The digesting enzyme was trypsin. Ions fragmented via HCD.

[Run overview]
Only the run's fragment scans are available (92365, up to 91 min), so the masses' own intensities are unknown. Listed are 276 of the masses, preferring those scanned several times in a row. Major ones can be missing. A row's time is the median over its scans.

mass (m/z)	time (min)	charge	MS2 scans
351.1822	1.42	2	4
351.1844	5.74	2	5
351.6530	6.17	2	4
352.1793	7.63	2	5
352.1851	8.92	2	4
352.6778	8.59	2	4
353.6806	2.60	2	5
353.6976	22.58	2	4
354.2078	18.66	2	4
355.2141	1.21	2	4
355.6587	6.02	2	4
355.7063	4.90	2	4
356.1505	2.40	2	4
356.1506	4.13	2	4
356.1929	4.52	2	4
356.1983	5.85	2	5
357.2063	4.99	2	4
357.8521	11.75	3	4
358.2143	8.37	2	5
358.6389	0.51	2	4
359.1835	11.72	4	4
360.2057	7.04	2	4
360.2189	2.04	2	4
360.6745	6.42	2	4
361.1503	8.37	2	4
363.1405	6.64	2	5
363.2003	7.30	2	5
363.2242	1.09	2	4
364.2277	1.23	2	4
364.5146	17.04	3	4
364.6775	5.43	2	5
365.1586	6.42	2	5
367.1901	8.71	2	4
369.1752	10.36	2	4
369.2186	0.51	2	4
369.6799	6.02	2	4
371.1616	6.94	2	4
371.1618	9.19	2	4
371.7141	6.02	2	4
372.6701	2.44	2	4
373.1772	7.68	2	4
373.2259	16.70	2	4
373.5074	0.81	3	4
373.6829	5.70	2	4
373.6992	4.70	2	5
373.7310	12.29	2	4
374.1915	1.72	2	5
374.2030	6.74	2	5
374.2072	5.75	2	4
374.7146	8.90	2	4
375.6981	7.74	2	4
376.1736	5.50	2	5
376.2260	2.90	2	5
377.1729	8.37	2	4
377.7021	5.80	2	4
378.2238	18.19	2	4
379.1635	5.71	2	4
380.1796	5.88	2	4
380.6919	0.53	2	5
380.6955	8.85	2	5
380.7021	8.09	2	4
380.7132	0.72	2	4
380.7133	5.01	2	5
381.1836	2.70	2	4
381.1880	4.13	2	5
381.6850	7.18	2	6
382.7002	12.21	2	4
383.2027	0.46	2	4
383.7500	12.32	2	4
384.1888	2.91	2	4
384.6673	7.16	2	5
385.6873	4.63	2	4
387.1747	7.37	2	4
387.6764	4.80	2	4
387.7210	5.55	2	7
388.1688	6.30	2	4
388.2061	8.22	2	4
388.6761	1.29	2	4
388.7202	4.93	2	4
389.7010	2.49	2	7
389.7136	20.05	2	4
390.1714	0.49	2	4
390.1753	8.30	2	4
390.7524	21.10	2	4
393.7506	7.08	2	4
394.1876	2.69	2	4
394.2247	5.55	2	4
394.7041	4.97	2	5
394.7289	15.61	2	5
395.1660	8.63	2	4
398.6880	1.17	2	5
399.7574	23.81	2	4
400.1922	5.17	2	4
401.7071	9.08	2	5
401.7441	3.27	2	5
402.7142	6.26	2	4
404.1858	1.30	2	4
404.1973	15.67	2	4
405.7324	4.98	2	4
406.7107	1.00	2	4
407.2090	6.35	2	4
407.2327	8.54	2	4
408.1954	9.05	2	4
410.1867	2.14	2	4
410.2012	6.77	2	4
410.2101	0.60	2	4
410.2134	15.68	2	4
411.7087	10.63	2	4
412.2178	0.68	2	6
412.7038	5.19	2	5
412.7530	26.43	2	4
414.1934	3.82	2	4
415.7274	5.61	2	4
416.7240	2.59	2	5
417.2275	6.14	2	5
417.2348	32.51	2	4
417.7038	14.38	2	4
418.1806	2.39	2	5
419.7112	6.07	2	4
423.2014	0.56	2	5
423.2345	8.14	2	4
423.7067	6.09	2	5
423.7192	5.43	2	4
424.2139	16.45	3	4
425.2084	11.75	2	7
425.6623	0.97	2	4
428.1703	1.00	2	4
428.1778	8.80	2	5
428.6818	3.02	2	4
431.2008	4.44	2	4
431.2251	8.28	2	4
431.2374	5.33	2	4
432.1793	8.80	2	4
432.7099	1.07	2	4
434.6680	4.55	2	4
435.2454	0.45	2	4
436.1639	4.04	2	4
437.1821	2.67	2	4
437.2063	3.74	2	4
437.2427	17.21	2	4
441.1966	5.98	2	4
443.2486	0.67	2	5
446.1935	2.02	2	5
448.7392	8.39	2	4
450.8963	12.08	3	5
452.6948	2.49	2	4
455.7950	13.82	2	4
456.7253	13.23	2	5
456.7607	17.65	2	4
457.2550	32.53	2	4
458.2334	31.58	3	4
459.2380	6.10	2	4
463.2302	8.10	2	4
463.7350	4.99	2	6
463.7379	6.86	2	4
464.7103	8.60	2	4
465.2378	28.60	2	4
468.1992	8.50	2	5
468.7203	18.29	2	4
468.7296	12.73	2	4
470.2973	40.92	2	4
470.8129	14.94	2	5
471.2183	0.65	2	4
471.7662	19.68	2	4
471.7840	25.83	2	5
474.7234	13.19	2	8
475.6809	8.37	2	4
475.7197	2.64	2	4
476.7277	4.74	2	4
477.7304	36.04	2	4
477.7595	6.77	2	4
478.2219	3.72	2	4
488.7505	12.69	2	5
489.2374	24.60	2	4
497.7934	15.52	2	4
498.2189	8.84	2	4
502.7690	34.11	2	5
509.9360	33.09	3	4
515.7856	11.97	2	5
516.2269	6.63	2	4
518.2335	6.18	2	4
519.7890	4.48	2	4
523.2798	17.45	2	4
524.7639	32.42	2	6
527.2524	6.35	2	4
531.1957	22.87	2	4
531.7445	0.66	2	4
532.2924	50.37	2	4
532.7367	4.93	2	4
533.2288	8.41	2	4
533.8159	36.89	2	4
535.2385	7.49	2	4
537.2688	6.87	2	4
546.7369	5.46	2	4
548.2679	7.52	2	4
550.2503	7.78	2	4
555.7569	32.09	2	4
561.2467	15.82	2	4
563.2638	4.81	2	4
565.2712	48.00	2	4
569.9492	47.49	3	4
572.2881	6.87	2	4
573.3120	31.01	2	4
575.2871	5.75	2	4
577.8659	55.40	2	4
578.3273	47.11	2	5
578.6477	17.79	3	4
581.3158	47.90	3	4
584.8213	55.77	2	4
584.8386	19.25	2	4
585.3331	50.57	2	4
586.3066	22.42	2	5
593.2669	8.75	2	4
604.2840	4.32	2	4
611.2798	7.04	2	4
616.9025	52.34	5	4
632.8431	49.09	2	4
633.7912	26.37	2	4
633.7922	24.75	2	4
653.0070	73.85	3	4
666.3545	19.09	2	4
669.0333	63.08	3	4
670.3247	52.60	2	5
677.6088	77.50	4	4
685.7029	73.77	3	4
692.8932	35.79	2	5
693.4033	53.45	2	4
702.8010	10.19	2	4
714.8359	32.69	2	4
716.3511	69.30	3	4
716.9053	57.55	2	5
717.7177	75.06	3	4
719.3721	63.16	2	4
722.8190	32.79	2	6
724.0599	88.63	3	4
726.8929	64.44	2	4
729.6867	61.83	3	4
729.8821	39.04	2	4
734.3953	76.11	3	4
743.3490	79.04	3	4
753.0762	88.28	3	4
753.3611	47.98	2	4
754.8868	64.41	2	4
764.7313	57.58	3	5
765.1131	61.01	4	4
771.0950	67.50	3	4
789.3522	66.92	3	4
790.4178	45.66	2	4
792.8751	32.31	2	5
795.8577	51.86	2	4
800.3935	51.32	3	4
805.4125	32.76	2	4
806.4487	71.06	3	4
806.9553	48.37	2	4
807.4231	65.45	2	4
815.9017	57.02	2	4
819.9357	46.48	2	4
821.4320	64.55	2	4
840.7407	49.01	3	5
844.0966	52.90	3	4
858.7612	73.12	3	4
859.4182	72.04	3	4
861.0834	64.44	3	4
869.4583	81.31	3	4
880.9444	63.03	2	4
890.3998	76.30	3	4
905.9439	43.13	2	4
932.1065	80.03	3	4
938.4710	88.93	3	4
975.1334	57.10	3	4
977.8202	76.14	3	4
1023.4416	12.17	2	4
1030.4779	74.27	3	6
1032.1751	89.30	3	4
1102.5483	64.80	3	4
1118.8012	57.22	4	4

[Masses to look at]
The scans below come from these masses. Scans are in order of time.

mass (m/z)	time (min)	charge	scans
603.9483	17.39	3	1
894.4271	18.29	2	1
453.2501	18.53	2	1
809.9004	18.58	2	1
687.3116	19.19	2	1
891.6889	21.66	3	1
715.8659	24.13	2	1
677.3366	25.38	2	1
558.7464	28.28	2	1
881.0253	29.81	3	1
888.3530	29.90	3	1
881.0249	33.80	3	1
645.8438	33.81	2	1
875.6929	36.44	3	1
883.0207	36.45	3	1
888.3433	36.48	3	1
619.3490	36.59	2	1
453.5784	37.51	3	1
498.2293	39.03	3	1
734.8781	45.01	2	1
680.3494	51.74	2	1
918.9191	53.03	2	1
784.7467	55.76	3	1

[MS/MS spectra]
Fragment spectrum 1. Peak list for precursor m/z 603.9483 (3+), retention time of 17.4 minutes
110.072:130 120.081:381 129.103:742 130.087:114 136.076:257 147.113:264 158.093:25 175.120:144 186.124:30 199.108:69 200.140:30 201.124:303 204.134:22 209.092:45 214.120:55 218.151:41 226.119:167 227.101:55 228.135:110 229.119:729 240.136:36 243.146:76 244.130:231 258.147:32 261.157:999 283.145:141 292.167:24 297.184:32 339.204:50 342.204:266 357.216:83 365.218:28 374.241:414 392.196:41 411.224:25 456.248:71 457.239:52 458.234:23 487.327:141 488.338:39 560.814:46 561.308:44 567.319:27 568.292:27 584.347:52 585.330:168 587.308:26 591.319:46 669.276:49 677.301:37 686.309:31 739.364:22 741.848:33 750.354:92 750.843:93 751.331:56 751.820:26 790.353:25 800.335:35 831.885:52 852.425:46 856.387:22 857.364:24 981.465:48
Peptide call: FYKEEEKNEPEFAK with a sodium ion in place of a proton (+21.982 Da) (unlocalised) [fairly high, 90%]
Peak labels:
* 120.081 = imm(F)
* 129.103 = y1-H2O
* 130.087 = y1-NH3
* 136.076 = imm(Y)
* 147.113 = y1
* 200.140 = y2-H2O
* 201.124 = y2-NH3
* 218.151 = y2
* 283.145 = a2
* 365.218 = y3
* 591.319 = y5
* 677.301 = y11-H2O++
* 686.309 = y11++
* 741.848 = y12-NH3++
* 750.354 = y12++
* 831.885 = y13++
* 856.387 = y7

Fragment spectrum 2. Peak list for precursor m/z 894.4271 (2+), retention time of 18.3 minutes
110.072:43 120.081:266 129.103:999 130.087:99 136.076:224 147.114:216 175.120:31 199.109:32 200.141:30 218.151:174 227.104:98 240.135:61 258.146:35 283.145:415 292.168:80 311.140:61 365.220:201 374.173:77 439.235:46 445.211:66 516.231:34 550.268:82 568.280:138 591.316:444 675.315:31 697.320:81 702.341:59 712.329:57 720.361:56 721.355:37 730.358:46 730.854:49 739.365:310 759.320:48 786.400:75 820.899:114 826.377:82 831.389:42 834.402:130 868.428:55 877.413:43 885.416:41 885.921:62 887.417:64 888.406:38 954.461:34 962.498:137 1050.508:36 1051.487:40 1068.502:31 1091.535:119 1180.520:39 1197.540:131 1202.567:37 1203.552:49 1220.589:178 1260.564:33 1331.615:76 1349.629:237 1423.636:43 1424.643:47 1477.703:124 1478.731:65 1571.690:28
Against scan 1, this peptide measures about 21.98 Da lighter. The peaks in common include that scan's y1, y2, y3 and y5. Shifted by that mass, divided by the ion's charge: scan 1's y7 to 834.402, y11++ to 675.315, y12++ to 739.365, y13++ to 820.899.
Peptide call: FYKEEEKNEPEFAK [high, 99%]
Peak labels:
* 120.081 = imm(F)
* 129.103 = y1-H2O
* 130.087 = y1-NH3
* 136.076 = imm(Y)
* 147.114 = y1
* 199.109 = internal EP-CO
* 200.141 = y2-H2O
* 218.151 = y2
* 227.104 = internal EP
* 240.135 = internal KE-H2O
* 258.146 = internal KE
* 283.145 = a2
* 292.168 = internal YK
* 311.140 = b2
* 365.220 = y3
* 374.173 = internal PEF
* 439.235 = b3
* 445.211 = internal PEFA
* 516.231 = internal KEEE
* 550.268 = b4-H2O
* 568.280 = b4
* 591.316 = y5
* 675.315 = y11++
* 697.320 = b5
* 702.341 = y6-H2O
* 712.329 = b11++
* 720.361 = y6
* 730.358 = y12-H2O++
* 730.854 = y12-NH3++
* 739.365 = y12++
* 820.899 = y13++
* 826.377 = b6
* 834.402 = y7
* 885.416 = p-H2O++
* 885.921 = p-NH3++
* 954.461 = b7
* 962.498 = y8
* 1050.508 = b8-H2O
* 1051.487 = b8-NH3
* 1068.502 = b8
* 1091.535 = y9
* 1180.520 = b9-NH3
* 1197.540 = b9
* 1202.567 = y10-H2O
* 1203.552 = y10-NH3
* 1220.589 = y10
* 1331.615 = y11-H2O
* 1349.629 = y11
* 1423.636 = b11
* 1424.643 = b11 isotope

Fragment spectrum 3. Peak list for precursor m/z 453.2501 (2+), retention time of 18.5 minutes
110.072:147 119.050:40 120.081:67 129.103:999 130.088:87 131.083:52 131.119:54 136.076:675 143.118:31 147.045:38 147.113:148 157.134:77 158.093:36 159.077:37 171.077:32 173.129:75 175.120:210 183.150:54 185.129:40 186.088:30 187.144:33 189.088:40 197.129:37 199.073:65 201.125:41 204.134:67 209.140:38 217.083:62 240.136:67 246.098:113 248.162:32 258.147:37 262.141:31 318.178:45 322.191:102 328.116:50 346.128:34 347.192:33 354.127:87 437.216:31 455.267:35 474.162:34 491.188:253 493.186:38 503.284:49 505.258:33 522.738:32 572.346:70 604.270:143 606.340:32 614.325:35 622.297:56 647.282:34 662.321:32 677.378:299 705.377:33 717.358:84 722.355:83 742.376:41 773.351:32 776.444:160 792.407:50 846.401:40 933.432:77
Peptide call: ISETTGLGK [low, 55%]; alternatively LSVESKDK [very low, 10%]
The fragments do not clearly separate these candidates.
Peak labels for the leading candidate:
* 129.103 = y1-H2O
* 130.088 = y1-NH3
* 147.113 = y1
* 173.129 = a2
* 201.125 = b2
* 204.134 = y2
* 705.377 = y7
* 792.407 = y8

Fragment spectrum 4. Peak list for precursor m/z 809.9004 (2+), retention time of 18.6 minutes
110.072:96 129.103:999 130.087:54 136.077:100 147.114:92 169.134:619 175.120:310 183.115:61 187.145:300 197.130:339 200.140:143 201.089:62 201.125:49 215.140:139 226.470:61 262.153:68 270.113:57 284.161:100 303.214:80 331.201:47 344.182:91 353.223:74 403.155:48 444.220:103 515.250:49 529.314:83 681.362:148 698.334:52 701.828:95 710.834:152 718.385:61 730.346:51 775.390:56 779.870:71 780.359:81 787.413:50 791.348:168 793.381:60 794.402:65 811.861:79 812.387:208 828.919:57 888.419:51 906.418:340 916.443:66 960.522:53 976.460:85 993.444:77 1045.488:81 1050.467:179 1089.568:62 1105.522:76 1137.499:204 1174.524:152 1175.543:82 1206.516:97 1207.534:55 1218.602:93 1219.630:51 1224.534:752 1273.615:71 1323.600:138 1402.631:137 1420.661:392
Peptide call: AESIEENKVVEESR [fairly high, 90%]
Peak labels:
* 175.120 = y1
* 201.089 = b2
* 262.153 = y2
* 270.113 = b3-H2O
* 718.385 = y6
* 960.522 = y8
* 1089.568 = y9
* 1218.602 = y10

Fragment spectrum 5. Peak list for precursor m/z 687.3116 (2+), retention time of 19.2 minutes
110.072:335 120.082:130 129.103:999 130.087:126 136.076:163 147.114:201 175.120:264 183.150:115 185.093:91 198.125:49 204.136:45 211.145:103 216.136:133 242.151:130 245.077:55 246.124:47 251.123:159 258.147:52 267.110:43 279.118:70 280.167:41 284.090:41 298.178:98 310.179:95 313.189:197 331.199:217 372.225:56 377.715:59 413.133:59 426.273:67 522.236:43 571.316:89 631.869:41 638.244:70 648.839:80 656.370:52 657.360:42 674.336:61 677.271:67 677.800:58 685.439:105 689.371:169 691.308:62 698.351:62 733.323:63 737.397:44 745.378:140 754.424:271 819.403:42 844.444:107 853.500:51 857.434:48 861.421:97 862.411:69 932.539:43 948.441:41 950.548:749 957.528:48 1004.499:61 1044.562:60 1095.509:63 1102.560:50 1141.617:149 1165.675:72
Peptide call: MFFEKHEDYK [high, 99%]
Peak labels:
* 110.072 = imm(H)
* 120.082 = imm(F)
* 129.103 = y1-H2O
* 130.087 = y1-NH3
* 136.076 = imm(Y)
* 147.114 = y1
* 251.123 = a2
* 279.118 = b2
* 310.179 = y2
* 691.308 = y5
* 819.403 = y6
* 948.441 = y7
* 1095.509 = y8

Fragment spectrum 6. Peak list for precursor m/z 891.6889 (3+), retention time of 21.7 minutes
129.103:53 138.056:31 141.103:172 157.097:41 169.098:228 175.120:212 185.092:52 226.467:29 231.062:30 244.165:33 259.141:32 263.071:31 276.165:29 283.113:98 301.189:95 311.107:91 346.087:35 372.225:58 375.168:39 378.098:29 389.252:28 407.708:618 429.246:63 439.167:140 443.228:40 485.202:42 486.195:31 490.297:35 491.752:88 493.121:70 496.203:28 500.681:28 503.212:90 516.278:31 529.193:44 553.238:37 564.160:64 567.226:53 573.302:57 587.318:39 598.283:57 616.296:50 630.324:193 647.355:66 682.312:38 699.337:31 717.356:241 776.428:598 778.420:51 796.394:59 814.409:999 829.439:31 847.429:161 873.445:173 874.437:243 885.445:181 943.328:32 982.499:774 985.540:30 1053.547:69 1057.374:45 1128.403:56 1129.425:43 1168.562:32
Peptide call: MYQGAGGDM(+31.99)GGAM(+15.99)DDDAPAPSGGSGAGPK [low, 45%]; alternatively M(+31.99)YQGAGGDMGGAM(+15.99)DDDAPAPSGGSGAGPK [low, 40%]
The site of the modification is ambiguous.
Peak labels for the leading candidate:
* 129.103 = y1-H2O
* 141.103 = internal AP-CO
* 157.097 = internal PS-CO
* 169.098 = internal AP
* 185.092 = internal PS
* 231.062 = internal DD
* 244.165 = y2
* 263.071 = internal M(+15.99)D
* 301.189 = y3
* 346.087 = internal DDD
* 372.225 = y4
* 378.098 = internal M(+15.99)DD
* 407.708 = y10++
* 429.246 = y5
* 443.228 = y11++
* 491.752 = y12++
* 493.121 = internal M(+15.99)DDD
* 516.278 = y6
* 573.302 = y7
* 630.324 = y8
* 699.337 = y9-H2O
* 717.356 = y9
* 796.394 = y10-H2O
* 814.409 = y10
* 885.445 = y11
* 943.328 = b9
* 982.499 = y12
* 1053.547 = y13
* 1057.374 = b11
* 1128.403 = b12
* 1168.562 = y14

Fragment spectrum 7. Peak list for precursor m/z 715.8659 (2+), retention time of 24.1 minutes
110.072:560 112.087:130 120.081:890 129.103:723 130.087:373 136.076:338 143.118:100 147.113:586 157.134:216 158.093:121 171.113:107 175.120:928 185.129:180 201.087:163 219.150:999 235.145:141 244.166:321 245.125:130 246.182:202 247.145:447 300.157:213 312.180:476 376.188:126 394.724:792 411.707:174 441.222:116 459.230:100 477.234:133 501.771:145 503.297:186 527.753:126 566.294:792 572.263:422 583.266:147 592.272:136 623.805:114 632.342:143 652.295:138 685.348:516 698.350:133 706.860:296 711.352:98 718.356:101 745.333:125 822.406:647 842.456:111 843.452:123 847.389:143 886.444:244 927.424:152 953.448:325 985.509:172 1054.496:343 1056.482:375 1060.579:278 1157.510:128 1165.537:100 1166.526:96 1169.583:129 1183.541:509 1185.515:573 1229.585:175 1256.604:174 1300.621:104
Peptide call: LADEVDREAGLSR [high, 99%]
Peak labels:
* 112.087 = imm(R-NH3)
* 157.134 = a2
* 158.093 = y1-NH3
* 175.120 = y1
* 185.129 = b2
* 245.125 = y2-NH3
* 300.157 = b3
* 394.724 = y7++
* 501.771 = y9++
* 503.297 = y5
* 566.294 = y10++
* 623.805 = y11++
* 632.342 = y6
* 706.860 = p-H2O++
* 886.444 = y8-NH3
* 985.509 = y9-NH3
* 1169.583 = b11
* 1229.585 = y11-NH3
* 1256.604 = b12
* 1300.621 = y12-NH3

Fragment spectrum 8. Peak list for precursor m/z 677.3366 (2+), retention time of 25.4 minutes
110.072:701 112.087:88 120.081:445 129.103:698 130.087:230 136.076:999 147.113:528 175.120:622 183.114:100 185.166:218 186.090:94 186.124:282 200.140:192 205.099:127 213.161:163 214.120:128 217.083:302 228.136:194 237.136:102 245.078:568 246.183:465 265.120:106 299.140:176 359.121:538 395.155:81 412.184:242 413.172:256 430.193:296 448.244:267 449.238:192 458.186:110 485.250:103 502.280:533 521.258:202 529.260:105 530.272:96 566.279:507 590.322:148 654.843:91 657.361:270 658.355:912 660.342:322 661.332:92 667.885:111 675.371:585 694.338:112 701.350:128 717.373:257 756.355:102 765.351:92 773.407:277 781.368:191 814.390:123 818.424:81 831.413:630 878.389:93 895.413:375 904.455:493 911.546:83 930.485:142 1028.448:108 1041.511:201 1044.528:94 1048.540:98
Peptide call: FGTGSSVQGSDALK [medium, 70%]
Peak labels:
* 120.081 = imm(F)
* 129.103 = y1-H2O
* 130.087 = y1-NH3
* 147.113 = y1
* 205.099 = b2
* 566.279 = y12-H2O++
* 590.322 = y6
* 701.350 = y7-NH3
* 1048.540 = y11

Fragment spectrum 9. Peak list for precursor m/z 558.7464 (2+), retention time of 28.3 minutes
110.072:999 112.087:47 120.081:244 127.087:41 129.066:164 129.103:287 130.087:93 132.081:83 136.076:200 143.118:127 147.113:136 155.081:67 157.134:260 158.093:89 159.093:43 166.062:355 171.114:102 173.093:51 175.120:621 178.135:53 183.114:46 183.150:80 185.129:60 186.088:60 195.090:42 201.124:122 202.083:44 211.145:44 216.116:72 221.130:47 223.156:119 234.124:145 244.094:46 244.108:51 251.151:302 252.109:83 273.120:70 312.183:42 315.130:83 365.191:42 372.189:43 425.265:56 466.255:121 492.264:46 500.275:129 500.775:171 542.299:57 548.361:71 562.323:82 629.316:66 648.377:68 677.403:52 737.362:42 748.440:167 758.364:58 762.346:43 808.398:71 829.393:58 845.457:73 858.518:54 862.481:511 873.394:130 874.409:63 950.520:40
Peptide call: GWDEYPHGR [high, 98%]
Peak labels:
* 110.072 = imm(H)
* 112.087 = imm(R-NH3)
* 136.076 = imm(Y)
* 158.093 = y1-NH3
* 159.093 = imm(W)
* 175.120 = y1
* 216.116 = a2
* 244.108 = b2
* 466.255 = y4
* 629.316 = y5
* 758.364 = y6
* 873.394 = y7

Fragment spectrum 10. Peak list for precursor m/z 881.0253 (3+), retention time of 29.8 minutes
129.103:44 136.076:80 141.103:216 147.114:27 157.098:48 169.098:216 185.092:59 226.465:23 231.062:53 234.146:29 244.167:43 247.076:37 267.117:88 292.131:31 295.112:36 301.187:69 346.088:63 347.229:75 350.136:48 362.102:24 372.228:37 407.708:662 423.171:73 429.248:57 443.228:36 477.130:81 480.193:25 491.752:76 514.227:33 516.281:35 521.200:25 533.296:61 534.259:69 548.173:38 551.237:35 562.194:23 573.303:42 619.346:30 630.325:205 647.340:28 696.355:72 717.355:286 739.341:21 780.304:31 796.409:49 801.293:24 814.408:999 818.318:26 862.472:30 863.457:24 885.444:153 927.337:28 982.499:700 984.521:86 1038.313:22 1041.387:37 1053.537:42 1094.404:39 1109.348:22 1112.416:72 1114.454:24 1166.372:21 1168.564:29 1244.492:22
Peptide call: MYQGAGGDM(+15.99)GGAMDDDAPAPSGGSGAGPK [high, 99%]
Peak labels:
* 129.103 = y1-H2O
* 136.076 = imm(Y)
* 141.103 = internal AP-CO
* 147.114 = y1
* 157.098 = internal PS-CO
* 169.098 = internal AP
* 185.092 = internal PS
* 231.062 = internal DD
* 244.167 = y2
* 247.076 = internal MD
* 267.117 = a2
* 292.131 = internal YQ
* 295.112 = b2
* 301.187 = y3
* 346.088 = internal DDD
* 362.102 = internal MDD
* 372.228 = y4
* 407.708 = y10++
* 423.171 = b3
* 429.248 = y5
* 443.228 = y11++
* 477.130 = internal MDDD
* 480.193 = b4
* 491.752 = y12++
* 516.281 = y6
* 573.303 = y7
* 630.325 = y8
* 717.355 = y9
* 780.304 = b8
* 814.408 = y10
* 885.444 = y11
* 927.337 = b9
* 982.499 = y12
* 1041.387 = b11
* 1053.537 = y13
* 1094.404 = b12-H2O
* 1112.416 = b12
* 1168.564 = y14

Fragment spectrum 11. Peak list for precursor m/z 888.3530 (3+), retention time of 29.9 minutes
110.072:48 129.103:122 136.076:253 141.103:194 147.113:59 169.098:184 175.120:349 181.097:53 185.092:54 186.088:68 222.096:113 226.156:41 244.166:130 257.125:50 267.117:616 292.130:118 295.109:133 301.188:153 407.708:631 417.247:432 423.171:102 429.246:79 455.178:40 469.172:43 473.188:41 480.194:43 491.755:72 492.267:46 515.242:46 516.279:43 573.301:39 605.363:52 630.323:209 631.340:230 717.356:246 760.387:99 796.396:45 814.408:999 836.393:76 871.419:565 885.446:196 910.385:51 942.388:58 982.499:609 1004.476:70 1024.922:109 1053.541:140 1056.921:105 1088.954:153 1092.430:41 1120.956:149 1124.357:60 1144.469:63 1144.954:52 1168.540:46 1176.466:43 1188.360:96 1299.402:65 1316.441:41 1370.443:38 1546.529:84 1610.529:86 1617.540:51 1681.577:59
Compared with scan 10, the neutral mass is about 21.98 Da heavier. The peaks in common include that scan's y8, y9, y10, y10++, y11, y12, y12++ and y13.
Peptide call: MYQGAGGDM(+15.99)GGAMDDDAPAPSGGSGAGPK and a sodium ion in place of a proton (+21.982 Da), position not fixed by the fragments [low, 50%]; alternatively MYQGAGGDMGGAM(+15.99)DDDAPAPSGGSGAGPK, carrying a sodium ion in place of a proton (+21.982 Da) at an undetermined site [low, 40%]
The site of the modification is ambiguous.
Peak labels for the leading candidate:
* 129.103 = y1-H2O
* 136.076 = imm(Y)
* 141.103 = internal AP-CO
* 147.113 = y1
* 169.098 = internal AP
* 185.092 = internal PS
* 186.088 = internal QG
* 226.156 = y2-H2O
* 244.166 = y2
* 257.125 = internal QGA
* 267.117 = a2
* 292.130 = internal YQ
* 295.109 = b2
* 301.188 = y3
* 407.708 = y10++
* 423.171 = b3
* 429.246 = y5
* 480.194 = b4
* 491.755 = y12++
* 516.279 = y6
* 573.301 = y7
* 630.323 = y8
* 717.356 = y9
* 796.396 = y10-H2O
* 814.408 = y10
* 885.446 = y11
* 910.385 = y21-CH4SO++
* 942.388 = y21++
* 982.499 = y12
* 1024.922 = y24-CH4SO++
* 1053.541 = y13
* 1056.921 = y24++
* 1088.954 = y26-CH4SO++
* 1092.430 = y25++
* 1120.956 = y26++
* 1176.466 = y27-NH3++
* 1546.529 = b16-CH4SO
* 1610.529 = b16
* 1681.577 = b17

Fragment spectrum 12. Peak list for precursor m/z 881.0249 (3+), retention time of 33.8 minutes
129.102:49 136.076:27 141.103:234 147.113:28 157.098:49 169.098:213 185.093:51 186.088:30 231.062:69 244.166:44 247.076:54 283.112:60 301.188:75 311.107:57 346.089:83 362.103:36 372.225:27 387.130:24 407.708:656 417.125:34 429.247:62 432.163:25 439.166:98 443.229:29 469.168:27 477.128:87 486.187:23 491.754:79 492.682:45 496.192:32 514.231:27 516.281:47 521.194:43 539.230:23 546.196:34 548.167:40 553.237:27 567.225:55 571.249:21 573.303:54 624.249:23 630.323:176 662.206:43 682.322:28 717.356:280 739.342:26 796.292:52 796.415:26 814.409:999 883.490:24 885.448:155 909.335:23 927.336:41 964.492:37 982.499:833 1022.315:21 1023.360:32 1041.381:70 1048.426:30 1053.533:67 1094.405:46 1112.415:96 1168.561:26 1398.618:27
Same precursor as scan 10, but 4 min later. A modification may sit on another residue here, which would move the fragments between the two sites. The peaks in common include scan 10's y10, y10++, y11, y11++, y12, y12++, y13 and y14.
Peptide call: M(+15.99)YQGAGGDMGGAMDDDAPAPSGGSGAGPK [high, 99%]
Peak labels:
* 129.102 = y1-H2O
* 136.076 = imm(Y)
* 141.103 = internal AP-CO
* 147.113 = y1
* 157.098 = internal PS-CO
* 169.098 = internal AP
* 185.093 = internal PS
* 186.088 = internal QG
* 231.062 = internal DD
* 244.166 = y2
* 247.076 = internal DM
* 283.112 = a2
* 301.188 = y3
* 311.107 = b2
* 346.089 = internal DDD
* 362.103 = internal MDD
* 372.225 = y4
* 407.708 = y10++
* 417.125 = internal DDDA
* 429.247 = y5
* 439.166 = b3
* 443.229 = y11++
* 477.128 = internal MDDD
* 491.754 = y12++
* 496.192 = b4
* 516.281 = y6
* 539.230 = a5
* 567.225 = b5
* 573.303 = y7
* 624.249 = b6
* 630.323 = y8
* 717.356 = y9
* 796.292 = b8
* 814.409 = y10
* 885.448 = y11
* 927.336 = b9
* 964.492 = y12-H2O
* 982.499 = y12
* 1023.360 = b11-H2O
* 1041.381 = b11
* 1048.426 = b12-CH4SO
* 1053.533 = y13
* 1094.405 = b12-H2O
* 1112.415 = b12
* 1168.561 = y14
* 1398.618 = y16

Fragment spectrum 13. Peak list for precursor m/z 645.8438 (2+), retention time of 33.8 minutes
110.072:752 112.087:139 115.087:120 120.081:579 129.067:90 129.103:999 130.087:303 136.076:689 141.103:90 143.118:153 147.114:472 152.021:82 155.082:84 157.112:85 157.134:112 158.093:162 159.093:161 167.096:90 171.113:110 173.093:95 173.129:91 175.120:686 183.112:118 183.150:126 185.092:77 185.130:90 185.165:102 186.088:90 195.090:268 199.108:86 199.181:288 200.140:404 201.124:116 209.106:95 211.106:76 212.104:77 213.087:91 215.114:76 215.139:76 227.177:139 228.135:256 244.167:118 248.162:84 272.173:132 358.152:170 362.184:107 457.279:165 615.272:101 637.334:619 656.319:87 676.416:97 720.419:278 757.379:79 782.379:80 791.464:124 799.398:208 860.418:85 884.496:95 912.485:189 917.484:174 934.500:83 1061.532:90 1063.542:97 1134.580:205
Peptide call: RAEEEIALFGR [high, 99%]
Peak labels:
* 112.087 = imm(R-NH3)
* 120.081 = imm(F)
* 158.093 = y1-NH3
* 175.120 = y1
* 215.114 = y2-NH3
* 362.184 = y3-NH3
* 615.272 = b5
* 637.334 = p-NH3++
* 676.416 = y6
* 782.379 = b7-NH3
* 799.398 = b7
* 912.485 = b8
* 917.484 = y8-NH3
* 934.500 = y8
* 1063.542 = y9
* 1134.580 = y10

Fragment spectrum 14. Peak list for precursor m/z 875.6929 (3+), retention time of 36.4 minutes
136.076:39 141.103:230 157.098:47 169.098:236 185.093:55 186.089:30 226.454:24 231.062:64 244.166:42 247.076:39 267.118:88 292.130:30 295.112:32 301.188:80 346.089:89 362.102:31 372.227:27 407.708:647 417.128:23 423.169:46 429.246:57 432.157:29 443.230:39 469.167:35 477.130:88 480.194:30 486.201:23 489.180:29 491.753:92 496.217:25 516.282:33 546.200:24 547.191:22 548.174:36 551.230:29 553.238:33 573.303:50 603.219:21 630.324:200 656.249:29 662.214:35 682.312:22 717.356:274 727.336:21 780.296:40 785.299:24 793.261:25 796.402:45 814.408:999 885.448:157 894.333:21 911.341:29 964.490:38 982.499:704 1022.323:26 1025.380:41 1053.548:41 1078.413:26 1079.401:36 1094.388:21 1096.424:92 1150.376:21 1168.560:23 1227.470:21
Against scan 12, this peptide measures about 16.00 Da lighter. Recurring here: that scan's y10, y10++, y11, y11++, y12, y12++, y13 and y14. Moved by the same mass: that scan's b2 to 295.112, b3 to 423.169, b4 to 480.194, b5 to 551.230, b8 to 780.296.
Peptide call: MYQGAGGDMGGAMDDDAPAPSGGSGAGPK [high, 99%]
Peak labels:
* 136.076 = imm(Y)
* 141.103 = internal AP-CO
* 157.098 = internal PS-CO
* 169.098 = internal AP
* 185.093 = internal PS
* 186.089 = internal QG
* 231.062 = internal DD
* 244.166 = y2
* 247.076 = internal DM
* 267.118 = a2
* 292.130 = internal YQ
* 295.112 = b2
* 301.188 = y3
* 346.089 = internal DDD
* 362.102 = internal MDD
* 372.227 = y4
* 407.708 = y10++
* 417.128 = internal DDDA
* 423.169 = b3
* 429.246 = y5
* 443.230 = y11++
* 477.130 = internal MDDD
* 480.194 = b4
* 491.753 = y12++
* 516.282 = y6
* 551.230 = b5
* 573.303 = y7
* 630.324 = y8
* 717.356 = y9
* 780.296 = b8
* 796.402 = y10-H2O
* 814.408 = y10
* 885.448 = y11
* 911.341 = b9
* 964.490 = y12-H2O
* 982.499 = y12
* 1025.380 = b11
* 1053.548 = y13
* 1078.413 = b12-H2O
* 1079.401 = b12-NH3
* 1096.424 = b12
* 1168.560 = y14
* 1227.470 = b13

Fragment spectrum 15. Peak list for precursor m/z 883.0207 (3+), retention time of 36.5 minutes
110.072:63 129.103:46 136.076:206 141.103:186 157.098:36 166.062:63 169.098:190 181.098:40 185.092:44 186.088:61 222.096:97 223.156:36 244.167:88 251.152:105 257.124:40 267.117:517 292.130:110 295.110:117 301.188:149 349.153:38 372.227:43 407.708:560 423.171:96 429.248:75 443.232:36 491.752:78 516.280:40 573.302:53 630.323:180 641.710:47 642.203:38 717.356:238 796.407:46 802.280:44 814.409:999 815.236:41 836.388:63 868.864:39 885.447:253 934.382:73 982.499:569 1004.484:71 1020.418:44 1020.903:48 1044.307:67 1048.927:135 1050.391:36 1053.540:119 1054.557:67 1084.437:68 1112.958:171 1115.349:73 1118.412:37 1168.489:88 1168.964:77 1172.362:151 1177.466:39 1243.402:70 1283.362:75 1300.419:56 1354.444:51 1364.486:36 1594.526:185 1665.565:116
Peptide call: unknown

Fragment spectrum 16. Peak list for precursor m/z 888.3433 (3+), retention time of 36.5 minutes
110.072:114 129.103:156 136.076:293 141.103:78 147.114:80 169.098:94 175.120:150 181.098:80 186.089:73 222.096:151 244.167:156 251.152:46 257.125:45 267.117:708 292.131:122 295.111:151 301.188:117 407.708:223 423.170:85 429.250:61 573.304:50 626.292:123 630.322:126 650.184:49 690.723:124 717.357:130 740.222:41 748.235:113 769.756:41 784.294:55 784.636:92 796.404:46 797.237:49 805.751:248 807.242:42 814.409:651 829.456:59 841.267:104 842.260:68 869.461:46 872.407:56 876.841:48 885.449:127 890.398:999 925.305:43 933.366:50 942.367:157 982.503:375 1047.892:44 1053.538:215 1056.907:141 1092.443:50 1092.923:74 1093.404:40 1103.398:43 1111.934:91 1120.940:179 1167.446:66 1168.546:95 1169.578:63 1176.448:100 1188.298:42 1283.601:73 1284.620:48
Peptide call: no reliable match

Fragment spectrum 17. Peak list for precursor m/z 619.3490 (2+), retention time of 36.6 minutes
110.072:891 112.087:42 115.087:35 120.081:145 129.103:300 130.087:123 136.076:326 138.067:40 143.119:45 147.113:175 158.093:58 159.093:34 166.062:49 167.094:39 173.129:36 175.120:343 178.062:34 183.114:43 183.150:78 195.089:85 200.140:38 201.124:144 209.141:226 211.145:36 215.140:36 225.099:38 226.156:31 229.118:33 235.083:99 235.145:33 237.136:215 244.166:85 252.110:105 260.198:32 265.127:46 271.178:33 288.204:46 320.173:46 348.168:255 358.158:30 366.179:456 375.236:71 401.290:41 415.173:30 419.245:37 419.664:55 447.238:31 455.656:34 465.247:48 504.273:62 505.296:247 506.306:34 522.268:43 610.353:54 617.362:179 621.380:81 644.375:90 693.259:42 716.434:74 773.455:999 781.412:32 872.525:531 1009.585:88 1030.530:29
Peptide call: EVHVGVLESLR [high, 99%]
Peak labels:
* 110.072 = imm(H)
* 112.087 = imm(R-NH3)
* 158.093 = y1-NH3
* 175.120 = y1
* 201.124 = a2
* 209.141 = internal VH-CO
* 229.118 = b2
* 237.136 = internal VH
* 271.178 = y2-NH3
* 288.204 = y2
* 348.168 = b3-H2O
* 366.179 = b3
* 375.236 = y3
* 447.238 = b4-H2O
* 465.247 = b4
* 505.296 = y9++
* 522.268 = b5
* 617.362 = y5
* 716.434 = y6
* 773.455 = y7
* 872.525 = y8
* 1009.585 = y9

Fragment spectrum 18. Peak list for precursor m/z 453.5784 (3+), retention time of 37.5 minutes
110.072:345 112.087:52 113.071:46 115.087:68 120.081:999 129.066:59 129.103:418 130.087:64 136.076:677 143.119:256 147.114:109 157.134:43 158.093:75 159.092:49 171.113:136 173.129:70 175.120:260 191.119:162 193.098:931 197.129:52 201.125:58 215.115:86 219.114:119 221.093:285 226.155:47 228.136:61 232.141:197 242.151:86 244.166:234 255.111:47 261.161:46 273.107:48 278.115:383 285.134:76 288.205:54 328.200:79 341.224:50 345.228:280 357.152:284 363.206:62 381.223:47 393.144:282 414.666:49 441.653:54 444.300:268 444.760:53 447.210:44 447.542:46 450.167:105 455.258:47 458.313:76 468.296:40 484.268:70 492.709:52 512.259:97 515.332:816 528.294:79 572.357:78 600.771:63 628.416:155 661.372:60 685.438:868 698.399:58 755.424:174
Peptide call: FAAGGSLGGIFHPK [high, 99%]
Peak labels:
* 110.072 = imm(H)
* 120.081 = imm(F)
* 129.103 = y1-H2O
* 130.087 = y1-NH3
* 147.114 = y1
* 191.119 = y3++
* 219.114 = b2
* 226.155 = y2-H2O
* 228.136 = internal LGG
* 244.166 = y2
* 381.223 = y3
* 528.294 = y4
* 698.399 = y6
* 755.424 = y7

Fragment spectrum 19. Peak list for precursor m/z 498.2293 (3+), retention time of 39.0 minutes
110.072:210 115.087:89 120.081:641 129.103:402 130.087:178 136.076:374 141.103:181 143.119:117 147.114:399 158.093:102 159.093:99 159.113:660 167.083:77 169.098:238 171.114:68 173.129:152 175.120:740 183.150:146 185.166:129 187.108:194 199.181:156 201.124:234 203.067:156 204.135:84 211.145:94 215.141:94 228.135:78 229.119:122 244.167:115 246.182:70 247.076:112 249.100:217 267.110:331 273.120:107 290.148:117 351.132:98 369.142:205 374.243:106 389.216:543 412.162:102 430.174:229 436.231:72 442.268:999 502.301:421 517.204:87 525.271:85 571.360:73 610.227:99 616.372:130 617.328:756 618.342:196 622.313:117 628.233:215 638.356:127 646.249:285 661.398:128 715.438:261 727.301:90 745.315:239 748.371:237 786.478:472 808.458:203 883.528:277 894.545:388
Peptide call: EHYSEVMDIVDR [high, 99%]
Peak labels:
* 110.072 = imm(H)
* 136.076 = imm(Y)
* 158.093 = y1-NH3
* 175.120 = y1
* 249.100 = b2-H2O
* 267.110 = b2
* 273.120 = y2-NH3
* 290.148 = y2
* 389.216 = y3
* 412.162 = b3-H2O
* 430.174 = b3
* 502.301 = y4
* 517.204 = b4
* 617.328 = y5
* 628.233 = b5-H2O
* 646.249 = b5
* 727.301 = b6-H2O
* 745.315 = b6
* 748.371 = y6
Further peaks fit a co-eluting peptide: IPAVQELVK [z=2] - y1 147.114, b2 211.145, y2 246.182, y5 616.372, b6 638.356, y6 715.438, y7 786.478, y8 883.528

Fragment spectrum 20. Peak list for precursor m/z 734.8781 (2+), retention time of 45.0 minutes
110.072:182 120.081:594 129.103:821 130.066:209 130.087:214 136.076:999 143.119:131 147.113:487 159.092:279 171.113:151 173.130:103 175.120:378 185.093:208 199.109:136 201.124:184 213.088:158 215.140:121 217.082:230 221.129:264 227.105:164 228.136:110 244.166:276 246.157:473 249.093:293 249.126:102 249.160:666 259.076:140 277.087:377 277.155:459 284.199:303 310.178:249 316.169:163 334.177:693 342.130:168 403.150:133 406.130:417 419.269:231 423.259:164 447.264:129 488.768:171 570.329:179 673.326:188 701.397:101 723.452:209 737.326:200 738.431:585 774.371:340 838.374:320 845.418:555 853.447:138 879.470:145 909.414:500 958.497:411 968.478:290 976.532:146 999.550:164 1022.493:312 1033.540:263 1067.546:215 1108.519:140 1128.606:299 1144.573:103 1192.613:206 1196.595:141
Peptide call: YLGLLATGM(+15.99)TADAR [high, 99%]
Peak labels:
* 136.076 = imm(Y)
* 175.120 = y1
* 246.157 = y2
* 249.160 = a2
* 277.155 = b2
* 284.199 = internal LGL
* 316.169 = b3-H2O
* 334.177 = b3
* 419.269 = a4
* 447.264 = b4
* 673.326 = y7-CH4SO
* 737.326 = y7
* 774.371 = y8-CH4SO
* 838.374 = y8
* 845.418 = y9-CH4SO
* 909.414 = y9
* 958.497 = y10-CH4SO
* 1022.493 = y10
* 1128.606 = y12-CH4SO
* 1192.613 = y12

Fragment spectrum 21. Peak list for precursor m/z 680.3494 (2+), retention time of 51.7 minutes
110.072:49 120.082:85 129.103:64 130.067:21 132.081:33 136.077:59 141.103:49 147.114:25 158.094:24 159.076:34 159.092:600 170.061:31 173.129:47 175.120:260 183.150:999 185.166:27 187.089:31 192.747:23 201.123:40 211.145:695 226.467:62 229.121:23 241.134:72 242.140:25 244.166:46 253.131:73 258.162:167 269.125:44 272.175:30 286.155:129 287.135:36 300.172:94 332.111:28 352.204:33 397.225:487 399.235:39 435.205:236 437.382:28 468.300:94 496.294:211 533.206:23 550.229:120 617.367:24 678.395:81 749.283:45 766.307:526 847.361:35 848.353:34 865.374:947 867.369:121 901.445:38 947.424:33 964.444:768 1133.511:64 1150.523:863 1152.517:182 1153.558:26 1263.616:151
Peptide call: no reliable match

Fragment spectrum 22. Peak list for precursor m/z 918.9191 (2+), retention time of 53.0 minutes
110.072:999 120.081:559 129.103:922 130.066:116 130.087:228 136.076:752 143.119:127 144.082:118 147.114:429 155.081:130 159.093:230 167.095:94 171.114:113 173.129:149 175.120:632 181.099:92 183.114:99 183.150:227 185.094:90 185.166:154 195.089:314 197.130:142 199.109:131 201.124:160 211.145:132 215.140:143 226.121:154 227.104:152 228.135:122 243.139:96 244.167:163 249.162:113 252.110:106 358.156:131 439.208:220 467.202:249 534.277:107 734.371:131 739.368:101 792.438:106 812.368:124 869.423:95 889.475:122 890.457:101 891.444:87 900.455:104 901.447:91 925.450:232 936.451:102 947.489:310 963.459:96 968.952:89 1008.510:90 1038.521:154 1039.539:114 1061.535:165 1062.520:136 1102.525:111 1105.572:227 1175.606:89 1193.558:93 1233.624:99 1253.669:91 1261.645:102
Peptide call: EMDAESINPGEQIFEK [low, 50%]
Peak labels:
* 120.081 = imm(F)
* 129.103 = y1-H2O
* 130.087 = y1-NH3
* 147.114 = y1
* 947.489 = y8
* 1061.535 = y9
* 1261.645 = y11

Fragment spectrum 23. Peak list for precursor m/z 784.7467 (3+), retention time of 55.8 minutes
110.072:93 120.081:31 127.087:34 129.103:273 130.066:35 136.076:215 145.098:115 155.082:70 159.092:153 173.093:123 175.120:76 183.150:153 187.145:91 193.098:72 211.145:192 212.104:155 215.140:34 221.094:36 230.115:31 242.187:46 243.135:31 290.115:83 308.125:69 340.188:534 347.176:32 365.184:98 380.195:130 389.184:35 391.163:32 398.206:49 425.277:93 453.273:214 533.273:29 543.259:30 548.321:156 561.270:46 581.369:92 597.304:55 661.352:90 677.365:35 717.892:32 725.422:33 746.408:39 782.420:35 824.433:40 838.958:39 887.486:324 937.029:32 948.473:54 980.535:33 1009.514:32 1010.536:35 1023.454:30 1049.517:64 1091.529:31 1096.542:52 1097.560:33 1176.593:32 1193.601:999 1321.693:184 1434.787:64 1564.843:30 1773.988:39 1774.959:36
Peptide call: ATGYSVPLEIKPSGQFEPLYR [high, 99%]
Peak labels:
* 120.081 = imm(F)
* 136.076 = imm(Y)
* 145.098 = a2
* 155.082 = b2-H2O
* 173.093 = b2
* 175.120 = y1
* 183.150 = internal PL-CO
* 193.098 = internal GY-CO
* 211.145 = internal PL
* 212.104 = b3-H2O
* 215.140 = internal LE-CO
* 221.094 = internal GY
* 230.115 = b3
* 242.187 = internal IK
* 243.135 = internal LE
* 290.115 = internal GYS-H2O
* 308.125 = internal GYS
* 340.188 = internal PLE
* 453.273 = internal PLEI
* 548.321 = y4
* 561.270 = b6-H2O
* 581.369 = internal PLEIK
* 597.304 = y10++
* 661.352 = y11++
* 677.365 = y5
* 717.892 = y12++
* 782.420 = y13++
* 824.433 = y6
* 838.958 = y14++
* 887.486 = y15++
* 980.535 = y17++
* 1009.514 = y8
* 1096.542 = y9
* 1193.601 = y10
* 1321.693 = y11
* 1434.787 = y12

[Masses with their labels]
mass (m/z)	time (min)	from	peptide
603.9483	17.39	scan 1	FYKEEEKNEPEFAK plus a sodium ion in place of a proton (+21.982 Da), site not determined
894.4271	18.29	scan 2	FYKEEEKNEPEFAK
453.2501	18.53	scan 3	ISETTGLGK (uncertain)
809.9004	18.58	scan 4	AESIEENKVVEESR
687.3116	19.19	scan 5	MFFEKHEDYK
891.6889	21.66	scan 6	MYQGAGGDM(+31.99)GGAM(+15.99)DDDAPAPSGGSGAGPK (site uncertain)
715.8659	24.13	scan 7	LADEVDREAGLSR
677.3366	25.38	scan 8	FGTGSSVQGSDALK (uncertain)
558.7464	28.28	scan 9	GWDEYPHGR
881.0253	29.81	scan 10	MYQGAGGDM(+15.99)GGAMDDDAPAPSGGSGAGPK
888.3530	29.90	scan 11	MYQGAGGDM(+15.99)GGAMDDDAPAPSGGSGAGPK, carrying a sodium ion in place of a proton (+21.982 Da) at an undetermined site (site uncertain)
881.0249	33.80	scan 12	M(+15.99)YQGAGGDMGGAMDDDAPAPSGGSGAGPK
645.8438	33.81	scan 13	RAEEEIALFGR
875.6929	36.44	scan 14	MYQGAGGDMGGAMDDDAPAPSGGSGAGPK
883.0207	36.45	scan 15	unlabelled
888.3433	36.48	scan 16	unlabelled
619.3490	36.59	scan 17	EVHVGVLESLR
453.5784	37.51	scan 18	FAAGGSLGGIFHPK
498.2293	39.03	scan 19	EHYSEVMDIVDR
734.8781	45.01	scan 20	YLGLLATGM(+15.99)TADAR
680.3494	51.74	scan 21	unlabelled
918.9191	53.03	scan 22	EMDAESINPGEQIFEK (uncertain)
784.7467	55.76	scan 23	ATGYSVPLEIKPSGQFEPLYR